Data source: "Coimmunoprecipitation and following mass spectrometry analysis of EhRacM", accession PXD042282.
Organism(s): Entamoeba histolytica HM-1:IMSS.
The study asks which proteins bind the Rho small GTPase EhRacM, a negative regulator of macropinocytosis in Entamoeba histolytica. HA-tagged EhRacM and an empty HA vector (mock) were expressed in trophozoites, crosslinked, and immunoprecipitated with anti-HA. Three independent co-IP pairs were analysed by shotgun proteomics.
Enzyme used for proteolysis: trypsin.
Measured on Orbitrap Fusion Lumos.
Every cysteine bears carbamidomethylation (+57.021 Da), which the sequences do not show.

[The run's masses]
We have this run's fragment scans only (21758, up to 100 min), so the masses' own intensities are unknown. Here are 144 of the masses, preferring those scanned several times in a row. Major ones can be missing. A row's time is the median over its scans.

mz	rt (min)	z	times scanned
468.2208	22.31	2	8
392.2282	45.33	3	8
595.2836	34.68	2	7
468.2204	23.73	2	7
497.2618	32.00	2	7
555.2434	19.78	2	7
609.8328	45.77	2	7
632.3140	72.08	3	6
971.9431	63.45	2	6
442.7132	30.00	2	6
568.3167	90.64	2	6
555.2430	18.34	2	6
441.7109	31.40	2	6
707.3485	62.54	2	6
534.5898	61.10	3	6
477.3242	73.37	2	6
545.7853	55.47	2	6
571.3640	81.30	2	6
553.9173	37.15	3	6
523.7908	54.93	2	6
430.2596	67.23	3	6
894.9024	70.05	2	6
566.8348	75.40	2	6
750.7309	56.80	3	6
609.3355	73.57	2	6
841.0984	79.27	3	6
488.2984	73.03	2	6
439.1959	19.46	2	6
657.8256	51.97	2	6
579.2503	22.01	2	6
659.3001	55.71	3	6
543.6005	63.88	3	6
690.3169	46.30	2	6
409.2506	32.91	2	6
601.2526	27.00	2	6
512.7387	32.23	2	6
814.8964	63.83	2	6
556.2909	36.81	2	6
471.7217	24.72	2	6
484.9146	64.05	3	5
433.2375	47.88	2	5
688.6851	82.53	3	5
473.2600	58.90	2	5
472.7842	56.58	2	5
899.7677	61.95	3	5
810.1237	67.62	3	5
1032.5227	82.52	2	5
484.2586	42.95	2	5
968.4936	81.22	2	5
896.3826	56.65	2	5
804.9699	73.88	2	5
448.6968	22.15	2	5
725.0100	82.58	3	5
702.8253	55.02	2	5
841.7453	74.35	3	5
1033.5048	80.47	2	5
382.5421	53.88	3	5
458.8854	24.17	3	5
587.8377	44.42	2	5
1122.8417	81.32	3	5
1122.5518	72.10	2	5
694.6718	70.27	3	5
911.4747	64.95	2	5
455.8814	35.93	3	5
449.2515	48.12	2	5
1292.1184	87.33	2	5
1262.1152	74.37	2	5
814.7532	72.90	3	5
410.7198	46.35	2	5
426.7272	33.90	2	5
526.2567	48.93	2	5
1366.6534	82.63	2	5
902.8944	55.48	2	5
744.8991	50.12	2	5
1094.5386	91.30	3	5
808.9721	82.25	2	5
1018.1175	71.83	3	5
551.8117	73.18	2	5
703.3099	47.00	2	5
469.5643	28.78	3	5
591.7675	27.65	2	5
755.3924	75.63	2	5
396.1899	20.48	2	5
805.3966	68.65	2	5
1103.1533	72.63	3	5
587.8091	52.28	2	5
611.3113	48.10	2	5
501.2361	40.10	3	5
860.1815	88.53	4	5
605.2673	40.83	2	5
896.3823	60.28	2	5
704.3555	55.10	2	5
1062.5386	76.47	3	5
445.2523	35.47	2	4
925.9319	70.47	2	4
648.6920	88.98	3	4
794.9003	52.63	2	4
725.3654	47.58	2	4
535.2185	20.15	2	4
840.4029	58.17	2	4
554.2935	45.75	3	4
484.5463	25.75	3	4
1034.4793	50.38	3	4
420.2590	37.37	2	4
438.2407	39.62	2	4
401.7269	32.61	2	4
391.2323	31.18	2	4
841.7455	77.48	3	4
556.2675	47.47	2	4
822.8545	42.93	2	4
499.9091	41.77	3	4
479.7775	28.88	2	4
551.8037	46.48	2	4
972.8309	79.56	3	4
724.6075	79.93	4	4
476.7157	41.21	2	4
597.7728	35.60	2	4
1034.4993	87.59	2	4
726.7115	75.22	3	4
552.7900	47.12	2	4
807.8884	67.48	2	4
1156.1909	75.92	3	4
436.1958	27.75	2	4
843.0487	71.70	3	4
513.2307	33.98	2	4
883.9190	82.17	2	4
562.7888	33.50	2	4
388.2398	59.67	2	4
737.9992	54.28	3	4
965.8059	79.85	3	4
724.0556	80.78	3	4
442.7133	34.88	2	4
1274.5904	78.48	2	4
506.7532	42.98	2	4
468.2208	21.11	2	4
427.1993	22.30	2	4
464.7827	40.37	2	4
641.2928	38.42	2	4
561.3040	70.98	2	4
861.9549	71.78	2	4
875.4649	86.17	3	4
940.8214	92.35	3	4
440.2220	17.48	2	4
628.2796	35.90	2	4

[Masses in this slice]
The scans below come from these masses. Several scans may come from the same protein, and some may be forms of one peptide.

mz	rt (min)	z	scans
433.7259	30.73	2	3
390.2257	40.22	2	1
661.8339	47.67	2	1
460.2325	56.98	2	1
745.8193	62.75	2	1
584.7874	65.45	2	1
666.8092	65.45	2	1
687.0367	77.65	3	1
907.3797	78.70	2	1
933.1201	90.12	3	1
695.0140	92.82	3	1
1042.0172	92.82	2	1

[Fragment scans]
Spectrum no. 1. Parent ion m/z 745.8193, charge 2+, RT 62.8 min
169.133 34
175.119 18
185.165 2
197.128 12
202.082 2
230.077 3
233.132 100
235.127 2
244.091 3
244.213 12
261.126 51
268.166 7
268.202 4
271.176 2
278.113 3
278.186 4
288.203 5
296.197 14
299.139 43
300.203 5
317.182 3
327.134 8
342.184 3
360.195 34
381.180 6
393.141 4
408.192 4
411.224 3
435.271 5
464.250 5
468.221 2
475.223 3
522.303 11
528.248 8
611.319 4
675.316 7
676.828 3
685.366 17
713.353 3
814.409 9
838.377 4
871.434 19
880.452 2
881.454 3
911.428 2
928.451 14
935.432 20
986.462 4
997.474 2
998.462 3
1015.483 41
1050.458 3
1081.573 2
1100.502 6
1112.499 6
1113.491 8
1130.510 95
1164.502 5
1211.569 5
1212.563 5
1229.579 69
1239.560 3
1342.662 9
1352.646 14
Proposed peptides:
- YYNDPYFFM[Oxidation]SK (90%)
Protein: GH15-like domain-containing protein (EHI_044370, C4M784)
Fragment ions:
- a2, 299.139
- y3-CH4SO, 317.182
- b2, 327.134
- y3, 381.180
- y4-CH4SO, 464.250
- y7²⁺, 468.221
- y4, 528.248
- y5-CH4SO, 611.319
- y5, 675.316
- y6, 838.377
- y7-CH4SO, 871.434
- y7, 935.432
- y8-CH4SO, 986.462
- y8, 1050.458
- y9-CH4SO, 1100.502
- y9, 1164.502
Probable second peptide in the scan: M[Oxidation]LVDSNEYSFIR, 2+, precursor 745.35. Ions: y1 175.119, b2 261.126, y2 288.203, b3 360.195, y3 435.271, b4 475.223, y4 522.303, y5 685.366, y6 814.409, y7 928.451, y8 1015.483, y9 1130.510, y10 1229.579, y11 1342.662

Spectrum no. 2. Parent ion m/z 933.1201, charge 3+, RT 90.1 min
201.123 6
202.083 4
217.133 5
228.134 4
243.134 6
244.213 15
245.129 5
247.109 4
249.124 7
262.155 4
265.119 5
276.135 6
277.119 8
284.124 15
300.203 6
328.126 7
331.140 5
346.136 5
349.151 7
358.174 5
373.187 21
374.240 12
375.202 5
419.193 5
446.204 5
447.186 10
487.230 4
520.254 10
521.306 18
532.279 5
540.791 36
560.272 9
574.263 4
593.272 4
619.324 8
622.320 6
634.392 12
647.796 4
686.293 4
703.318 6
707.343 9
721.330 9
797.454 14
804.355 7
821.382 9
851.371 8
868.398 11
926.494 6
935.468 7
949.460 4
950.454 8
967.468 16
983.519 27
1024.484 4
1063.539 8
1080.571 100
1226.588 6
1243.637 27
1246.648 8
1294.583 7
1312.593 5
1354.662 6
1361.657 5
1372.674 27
Proposed peptides:
- FSNPFQFVGSNSIEYPGEYLFNIK (99%)
Protein: GH15-like domain-containing protein (EHI_044370, C4M784)
Fragment ions:
- SI internal, 201.123
- SN internal, 202.083
- PF-CO internal, 217.133
- NI internal, 228.134
- IE internal, 243.134
- PF internal, 245.129
- FQ internal, 276.135
- PGE internal, 284.124
- b3-H2O, 331.140
- GSNS internal, 346.136
- b3, 349.151
- VGSN internal, 358.174
- PFQ internal, 373.187
- y3, 374.240
- QFV internal, 375.202
- b4, 446.204
- EYPG internal, 447.186
- NPFQ internal, 487.230
- PFQF internal, 520.254
- y4, 521.306
- y9-NH3²⁺, 532.279
- y9²⁺, 540.791
- PGEYL internal, 560.272
- b5, 593.272
- PFQFV internal, 619.324
- y10²⁺, 622.320
- y5, 634.392
- b6-H2O, 703.318
- PGEYLF internal, 707.343
- b6, 721.330
- y6, 797.454
- b7-NH3, 851.371
- b7, 868.398
- y7, 926.494
- b8-H2O, 949.460
- b8, 967.468
- y8, 983.519
- b9, 1024.484
- y9-NH3, 1063.539
- y9, 1080.571
- y10, 1243.637
- b12-H2O, 1294.583
- b12, 1312.593
- y11-H2O, 1354.662
- y11, 1372.674

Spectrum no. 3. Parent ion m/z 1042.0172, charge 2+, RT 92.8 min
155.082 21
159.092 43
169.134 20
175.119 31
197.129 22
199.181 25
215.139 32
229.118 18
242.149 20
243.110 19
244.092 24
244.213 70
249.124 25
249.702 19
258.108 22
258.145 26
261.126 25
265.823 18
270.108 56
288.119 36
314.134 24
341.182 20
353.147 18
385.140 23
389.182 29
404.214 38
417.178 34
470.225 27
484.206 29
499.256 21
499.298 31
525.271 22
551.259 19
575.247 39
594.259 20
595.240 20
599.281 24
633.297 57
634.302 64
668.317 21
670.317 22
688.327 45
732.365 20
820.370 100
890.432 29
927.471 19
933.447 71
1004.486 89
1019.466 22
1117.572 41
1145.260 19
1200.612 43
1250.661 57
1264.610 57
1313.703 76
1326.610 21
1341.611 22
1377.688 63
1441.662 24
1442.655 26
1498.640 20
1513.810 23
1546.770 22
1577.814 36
Proposed peptides:
- DATFASIIM[Oxidation]LALGETEGAEK (99%)
Protein: GH15-like domain-containing protein (EHI_044370, C4M784)
Fragment ions:
- ALG internal, 242.149
- EGA internal, 258.108
- y2-H2O, 258.145
- b3-H2O, 270.108
- b3, 288.119
- y4, 404.214
- b4-H2O, 417.178
- b6-H2O, 575.247
- y6, 634.302
- b7-H2O, 688.327
- y8, 820.370
- y9, 933.447
- y10, 1004.486
- y11, 1117.572
- y12-CH4SO, 1200.612
- y12, 1264.610
- y13, 1377.688
- y15-CH4SO, 1513.810
- y15, 1577.814

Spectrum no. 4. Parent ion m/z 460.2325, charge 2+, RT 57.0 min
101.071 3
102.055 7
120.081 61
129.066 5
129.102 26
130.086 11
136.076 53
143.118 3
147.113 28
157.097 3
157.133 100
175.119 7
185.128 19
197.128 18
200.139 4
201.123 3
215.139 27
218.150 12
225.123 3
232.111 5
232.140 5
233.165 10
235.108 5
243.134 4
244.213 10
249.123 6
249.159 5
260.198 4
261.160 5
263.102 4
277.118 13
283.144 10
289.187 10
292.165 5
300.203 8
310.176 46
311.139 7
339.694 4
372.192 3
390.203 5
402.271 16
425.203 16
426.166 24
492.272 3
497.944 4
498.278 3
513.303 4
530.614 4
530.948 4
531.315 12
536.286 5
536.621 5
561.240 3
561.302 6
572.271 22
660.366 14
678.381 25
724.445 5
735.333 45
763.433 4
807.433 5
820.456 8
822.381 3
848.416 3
Proposed peptides:
- ALYFDYK (99%)
Protein: GH15-like domain-containing protein (EHI_044370, C4M784)
Fragment ions:
- immonium F, 120.081
- y1-H2O, 129.102
- y1-NH3, 130.086
- immonium Y, 136.076
- y1, 147.113
- a2, 157.133
- b2, 185.128
- FD-CO internal, 235.108
- FD internal, 263.102
- YF-CO internal, 283.144
- y2-H2O, 292.165
- y2, 310.176
- YF internal, 311.139
- y3, 425.203
- YFD internal, 426.166
- y4, 572.271
- y5, 735.333
- y6, 848.416
Probable second peptide in the scan: EIFELAAK, 2+, precursor 460.76. Ions: y2 218.150, b2 243.134, y3 289.187, b3 390.203, y4 402.271, y5 531.315, y6 678.381

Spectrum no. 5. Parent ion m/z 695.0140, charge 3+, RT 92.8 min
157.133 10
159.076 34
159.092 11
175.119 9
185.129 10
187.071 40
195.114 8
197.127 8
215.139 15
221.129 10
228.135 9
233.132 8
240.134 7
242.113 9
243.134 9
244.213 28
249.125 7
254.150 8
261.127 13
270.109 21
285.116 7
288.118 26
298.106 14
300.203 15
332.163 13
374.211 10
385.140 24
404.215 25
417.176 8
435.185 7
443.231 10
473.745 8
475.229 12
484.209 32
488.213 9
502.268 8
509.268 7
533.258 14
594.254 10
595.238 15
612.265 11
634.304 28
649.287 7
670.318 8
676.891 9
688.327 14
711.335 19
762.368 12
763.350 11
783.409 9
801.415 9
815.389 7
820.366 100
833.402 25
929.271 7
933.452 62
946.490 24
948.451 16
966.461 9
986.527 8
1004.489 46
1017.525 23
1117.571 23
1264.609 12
Same neutral mass as scan 3, at another charge and at about the same time. Shared peaks include scan 3's b3, y4, y6, y8, y9, y10, y11 and y12.
Proposed peptides:
- DATFASIIM[Oxidation]LALGETEGAEK (99%)
Protein: GH15-like domain-containing protein (EHI_044370, C4M784)
Fragment ions:
- LA-CO internal, 157.133
- a2, 159.076
- LA internal, 185.129
- b2, 187.071
- TF-CO internal, 221.129
- IM[Oxidation]-CO internal, 233.132
- TF internal, 249.125
- IM[Oxidation] internal, 261.127
- b3-H2O, 270.109
- b3, 288.118
- M[Oxidation]LA internal, 332.163
- IIM[Oxidation] internal, 374.211
- y4, 404.215
- b4-H2O, 417.176
- b4, 435.185
- b5-H2O, 488.213
- y5, 533.258
- y6, 634.304
- b7-H2O, 688.327
- y7, 763.350
- b8-H2O, 801.415
- y8, 820.366
- y9, 933.452
- b9-H2O, 948.451
- b9, 966.461
- y10, 1004.489
- y11, 1117.571
- y12, 1264.609

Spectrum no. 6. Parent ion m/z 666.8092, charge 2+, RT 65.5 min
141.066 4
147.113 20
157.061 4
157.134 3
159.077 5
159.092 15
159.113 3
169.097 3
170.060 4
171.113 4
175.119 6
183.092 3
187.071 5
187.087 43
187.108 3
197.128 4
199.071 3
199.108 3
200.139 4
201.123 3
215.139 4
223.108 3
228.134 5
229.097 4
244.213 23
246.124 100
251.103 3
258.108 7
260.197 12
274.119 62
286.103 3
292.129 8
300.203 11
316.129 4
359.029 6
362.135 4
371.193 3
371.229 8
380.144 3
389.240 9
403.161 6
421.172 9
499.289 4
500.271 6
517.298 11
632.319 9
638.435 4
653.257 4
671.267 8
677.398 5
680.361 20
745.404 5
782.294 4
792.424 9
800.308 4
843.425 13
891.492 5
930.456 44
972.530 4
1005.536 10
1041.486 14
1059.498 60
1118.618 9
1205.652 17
Proposed peptides:
- SWESYYQELK (99%)
Protein: GH15-like domain-containing protein (EHI_044370, C4M784)
Fragment ions:
- y1, 147.113
- immonium W, 159.092
- SY-CO internal, 223.108
- a2, 246.124
- SY internal, 251.103
- QE internal, 258.108
- y2, 260.197
- b2, 274.119
- YQ internal, 292.129
- WE internal, 316.129
- ESY-H2O internal, 362.135
- QEL internal, 371.193
- y3-H2O, 371.229
- ESY internal, 380.144
- y3, 389.240
- b3, 403.161
- YQE internal, 421.172
- y4-H2O, 499.289
- y4-NH3, 500.271
- y4, 517.298
- b5, 653.257
- y5, 680.361
- y6, 843.425
- y7, 930.456
- y8-H2O, 1041.486
- y8, 1059.498
Probable second peptide in the scan: KSLNVDELFIR, 2+, precursor 667.38. Ions: y1 175.119, y5 677.398, y6 792.424, y7 891.492, y8 1005.536, y9 1118.618, y10 1205.652

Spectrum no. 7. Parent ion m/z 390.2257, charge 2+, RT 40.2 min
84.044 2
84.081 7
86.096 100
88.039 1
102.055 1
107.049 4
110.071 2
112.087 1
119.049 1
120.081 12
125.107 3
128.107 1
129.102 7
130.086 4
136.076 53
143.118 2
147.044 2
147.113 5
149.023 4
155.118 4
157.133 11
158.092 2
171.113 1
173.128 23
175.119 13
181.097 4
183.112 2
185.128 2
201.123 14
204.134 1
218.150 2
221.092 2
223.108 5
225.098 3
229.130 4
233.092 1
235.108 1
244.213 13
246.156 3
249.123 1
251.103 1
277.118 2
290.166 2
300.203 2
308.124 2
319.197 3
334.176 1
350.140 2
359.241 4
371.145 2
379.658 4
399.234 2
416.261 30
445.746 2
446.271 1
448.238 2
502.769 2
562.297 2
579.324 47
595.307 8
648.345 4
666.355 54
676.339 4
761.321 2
Proposed peptides:
- LSYGIAR (99%)
Protein: GH15-like domain-containing protein (EHI_044370, C4M784)
Fragment ions:
- immonium L/I, 86.096
- immonium R-NH3, 112.087
- immonium Y, 136.076
- GI-CO internal, 143.118
- IA-CO internal, 157.133
- y1-NH3, 158.092
- GI internal, 171.113
- a2, 173.128
- y1, 175.119
- b2-H2O, 183.112
- IA internal, 185.128
- b2, 201.123
- YG internal, 221.092
- SY-CO internal, 223.108
- y2-NH3, 229.130
- SY-H2O internal, 233.092
- y2, 246.156
- SY internal, 251.103
- y5²⁺, 290.166
- SYG internal, 308.124
- YGI internal, 334.176
- y3, 359.241
- y4-NH3, 399.234
- y4, 416.261
- y5-NH3, 562.297
- y5, 579.324
- y6-H2O, 648.345
- y6, 666.355

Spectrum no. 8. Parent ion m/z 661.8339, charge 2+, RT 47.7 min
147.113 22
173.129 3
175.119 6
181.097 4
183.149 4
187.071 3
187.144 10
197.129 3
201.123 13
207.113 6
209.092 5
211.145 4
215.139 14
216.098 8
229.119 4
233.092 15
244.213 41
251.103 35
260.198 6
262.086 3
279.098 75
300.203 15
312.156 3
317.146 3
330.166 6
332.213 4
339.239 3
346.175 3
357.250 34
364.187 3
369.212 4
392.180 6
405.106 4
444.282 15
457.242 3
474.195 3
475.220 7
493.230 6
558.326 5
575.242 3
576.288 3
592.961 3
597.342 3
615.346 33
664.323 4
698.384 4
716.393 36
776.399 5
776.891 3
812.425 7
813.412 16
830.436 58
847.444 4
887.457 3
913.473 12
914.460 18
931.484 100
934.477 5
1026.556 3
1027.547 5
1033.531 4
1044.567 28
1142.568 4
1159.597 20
Proposed peptides:
- YDITNTGNSPLK (99%)
Protein: GH15-like domain-containing protein (EHI_044370, C4M784)
Fragment ions:
- y1, 147.113
- PL-CO internal, 183.149
- IT-CO internal, 187.144
- IT-H2O internal, 197.129
- DI-CO internal, 201.123
- PL internal, 211.145
- IT internal, 215.139
- TN internal, 216.098
- DI internal, 229.119
- a2, 251.103
- y2, 260.198
- b2, 279.098
- DIT-H2O internal, 312.156
- TNT internal, 317.146
- DIT internal, 330.166
- y3-H2O, 339.239
- y3, 357.250
- a3, 364.187
- b3, 392.180
- y4, 444.282
- y9-H2O²⁺, 457.242
- b4-H2O, 475.220
- b4, 493.230
- y5, 558.326
- y6, 615.346
- y7-H2O, 698.384
- y7, 716.393
- y8-H2O, 812.425
- y8-NH3, 813.412
- y8, 830.436
- y9-H2O, 913.473
- y9-NH3, 914.460
- y9, 931.484
- y10-H2O, 1026.556
- y10-NH3, 1027.547
- y10, 1044.567
- y11-NH3, 1142.568
- y11, 1159.597

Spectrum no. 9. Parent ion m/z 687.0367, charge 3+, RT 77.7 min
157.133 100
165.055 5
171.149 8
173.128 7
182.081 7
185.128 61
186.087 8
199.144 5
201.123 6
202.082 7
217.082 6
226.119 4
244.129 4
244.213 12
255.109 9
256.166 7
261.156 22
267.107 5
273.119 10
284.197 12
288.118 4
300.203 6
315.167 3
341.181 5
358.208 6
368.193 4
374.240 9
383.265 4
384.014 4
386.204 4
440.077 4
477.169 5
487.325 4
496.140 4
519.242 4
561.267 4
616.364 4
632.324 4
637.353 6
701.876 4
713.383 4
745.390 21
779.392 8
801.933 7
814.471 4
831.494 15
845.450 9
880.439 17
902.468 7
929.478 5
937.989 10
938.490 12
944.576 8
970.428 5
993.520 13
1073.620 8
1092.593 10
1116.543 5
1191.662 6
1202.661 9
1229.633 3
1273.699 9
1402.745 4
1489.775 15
Proposed peptides:
- ALANSISEAEEISKEIINK (99%)
Protein: GH15-like domain-containing protein (EHI_044370, C4M784)
Fragment ions:
- a2, 157.133
- SI-CO internal, 173.128
- b2, 185.128
- AN internal, 186.087
- SI internal, 201.123
- NS internal, 202.082
- SE internal, 217.082
- y2-NH3, 244.129
- ANS-H2O internal, 255.109
- b3, 256.166
- y2, 261.156
- ANS internal, 273.119
- SEA internal, 288.118
- NSI internal, 315.167
- y3, 374.240
- LANS internal, 386.204
- y4, 487.325
- y5, 616.364
- y11²⁺, 637.353
- y12²⁺, 701.876
- y13²⁺, 745.390
- y14²⁺, 801.933
- y7-NH3, 814.471
- y7, 831.494
- y15²⁺, 845.450
- y16²⁺, 902.468
- y17-NH3²⁺, 929.478
- y17²⁺, 937.989
- y17²⁺ M+1, 938.490
- y8, 944.576
- y9, 1073.620
- y10, 1202.661
- y11, 1273.699
- y12, 1402.745
- y13, 1489.775

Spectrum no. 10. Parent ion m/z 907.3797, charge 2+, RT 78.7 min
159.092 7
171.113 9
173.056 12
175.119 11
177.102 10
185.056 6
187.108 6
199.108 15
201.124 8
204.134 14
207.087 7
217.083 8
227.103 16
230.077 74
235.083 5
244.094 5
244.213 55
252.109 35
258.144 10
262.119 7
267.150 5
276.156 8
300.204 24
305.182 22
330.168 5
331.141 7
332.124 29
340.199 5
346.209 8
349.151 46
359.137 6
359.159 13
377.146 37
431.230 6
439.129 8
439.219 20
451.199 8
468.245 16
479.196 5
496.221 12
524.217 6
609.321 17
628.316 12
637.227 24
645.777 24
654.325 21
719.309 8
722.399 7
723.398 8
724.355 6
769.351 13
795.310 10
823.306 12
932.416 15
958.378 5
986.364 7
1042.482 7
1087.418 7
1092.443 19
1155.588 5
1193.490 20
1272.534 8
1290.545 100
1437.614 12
Proposed peptides:
- DGGFFPTCYDWYTGK (99%)
Protein: GH15-like domain-containing protein (EHI_044370, C4M784)
Fragment ions:
- immonium W, 159.092
- PT-CO internal, 171.113
- b2, 173.056
- y2-NH3, 187.108
- PT internal, 199.108
- y2, 204.134
- b3, 230.077
- GGF internal, 262.119
- y3, 305.182
- a4, 349.151
- b4-H2O, 359.137
- b4, 377.146
- CYD internal, 439.129
- WYT internal, 451.199
- y4, 468.245
- a5, 496.221
- b5, 524.217
- PTCYD internal, 637.227
- y10²⁺, 645.777
- y5, 654.325
- y11²⁺, 719.309
- y6, 769.351
- PTCYDW internal, 823.306
- y7, 932.416
- y8, 1092.443
- y9, 1193.490
- y10-H2O, 1272.534
- y10, 1290.545
- y11, 1437.614

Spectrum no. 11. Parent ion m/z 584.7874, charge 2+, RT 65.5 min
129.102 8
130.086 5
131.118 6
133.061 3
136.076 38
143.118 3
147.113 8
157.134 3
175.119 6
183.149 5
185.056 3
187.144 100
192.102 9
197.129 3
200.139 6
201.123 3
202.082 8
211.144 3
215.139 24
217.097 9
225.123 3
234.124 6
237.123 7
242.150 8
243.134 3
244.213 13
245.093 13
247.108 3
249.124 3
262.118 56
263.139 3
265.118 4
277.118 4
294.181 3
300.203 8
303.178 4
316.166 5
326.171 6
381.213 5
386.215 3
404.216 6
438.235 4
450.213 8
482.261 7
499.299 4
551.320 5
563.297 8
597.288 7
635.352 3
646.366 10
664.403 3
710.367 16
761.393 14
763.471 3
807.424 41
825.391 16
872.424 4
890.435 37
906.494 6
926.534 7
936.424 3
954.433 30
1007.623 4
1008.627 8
Proposed peptides:
- TLEDFLM[Oxidation]QR (99%)
Protein: GH15-like domain-containing protein (EHI_044370, C4M784)
Fragment ions:
- y1, 175.119
- a2, 187.144
- b2-H2O, 197.129
- b2, 215.139
- y2, 303.178
- b3-H2O, 326.171
- y3-CH4SO, 386.215
- y3, 450.213
- y4-CH4SO, 499.299
- y4, 563.297
- y5-CH4SO, 646.366
- y5, 710.367
- y6-CH4SO, 761.393
- y6, 825.391
- y7-CH4SO, 890.435
- y7-H2O, 936.424
- y7, 954.433
Probable second peptide in the scan: FNVPIDTSFK, 2+, precursor 584.31. Ions: y1 147.113, b2 262.118, y2 294.181, y3 381.213, y4 482.261, y5 597.288, y7 807.424, y8 906.494

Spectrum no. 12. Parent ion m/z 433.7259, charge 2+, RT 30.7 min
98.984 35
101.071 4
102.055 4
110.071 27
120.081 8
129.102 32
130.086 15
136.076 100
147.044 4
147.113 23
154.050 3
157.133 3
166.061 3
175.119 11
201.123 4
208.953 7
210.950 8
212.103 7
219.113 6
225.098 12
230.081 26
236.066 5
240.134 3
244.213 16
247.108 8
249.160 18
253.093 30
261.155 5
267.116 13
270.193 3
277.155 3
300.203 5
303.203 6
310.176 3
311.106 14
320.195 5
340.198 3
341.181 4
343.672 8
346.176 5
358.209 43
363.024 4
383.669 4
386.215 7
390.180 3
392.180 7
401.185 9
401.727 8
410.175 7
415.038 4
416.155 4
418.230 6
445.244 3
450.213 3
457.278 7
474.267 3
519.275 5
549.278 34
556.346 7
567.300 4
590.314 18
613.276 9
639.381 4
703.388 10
Proposed peptides:
- YM[Oxidation]VVPNK (99%)
Protein: GH15-like domain-containing protein (EHI_044370, C4M784)
Fragment ions:
- y1-H2O, 129.102
- y1-NH3, 130.086
- immonium Y, 136.076
- y1, 147.113
- b2-CH4SO, 247.108
- y2, 261.155
- b2, 311.106
- y3-H2O, 340.198
- y3-NH3, 341.181
- b3-CH4SO, 346.176
- y3, 358.209
- precursor-CH4SO²⁺, 401.727
- b3, 410.175
- b4-CH4SO, 445.244
- y4, 457.278
- y5, 556.346
- y6-CH4SO, 639.381
- y6, 703.388

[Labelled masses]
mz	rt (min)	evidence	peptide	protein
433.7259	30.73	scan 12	YM[Oxidation]VVPNK	GH15-like domain-containing protein (C4M784)
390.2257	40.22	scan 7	LSYGIAR	GH15-like domain-containing protein (C4M784)
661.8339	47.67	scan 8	YDITNTGNSPLK	GH15-like domain-containing protein (C4M784)
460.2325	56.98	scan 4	ALYFDYK	GH15-like domain-containing protein (C4M784)
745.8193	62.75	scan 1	YYNDPYFFM[Oxidation]SK	GH15-like domain-containing protein (C4M784)
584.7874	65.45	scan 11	TLEDFLM[Oxidation]QR	GH15-like domain-containing protein (C4M784)
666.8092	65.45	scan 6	SWESYYQELK	GH15-like domain-containing protein (C4M784)
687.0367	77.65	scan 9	ALANSISEAEEISKEIINK	GH15-like domain-containing protein (C4M784)
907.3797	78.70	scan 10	DGGFFPTCYDWYTGK	GH15-like domain-containing protein (C4M784)
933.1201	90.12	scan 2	FSNPFQFVGSNSIEYPGEYLFNIK	GH15-like domain-containing protein (C4M784)
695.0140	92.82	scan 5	DATFASIIM[Oxidation]LALGETEGAEK	GH15-like domain-containing protein (C4M784)
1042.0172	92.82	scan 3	DATFASIIM[Oxidation]LALGETEGAEK	GH15-like domain-containing protein (C4M784)

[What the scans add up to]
- Scans 1, 2, 3, 4, 5, 6, 7, 8, 9, 10, 11 and 12: 11 peptides of GH15-like domain-containing protein (EHI_044370, C4M784). These scans cover residues 77-100, 117-123, 130-141, 167-173, 248-276, 334-353, 365-379, 422-430 and 562-579 of its 681 residues.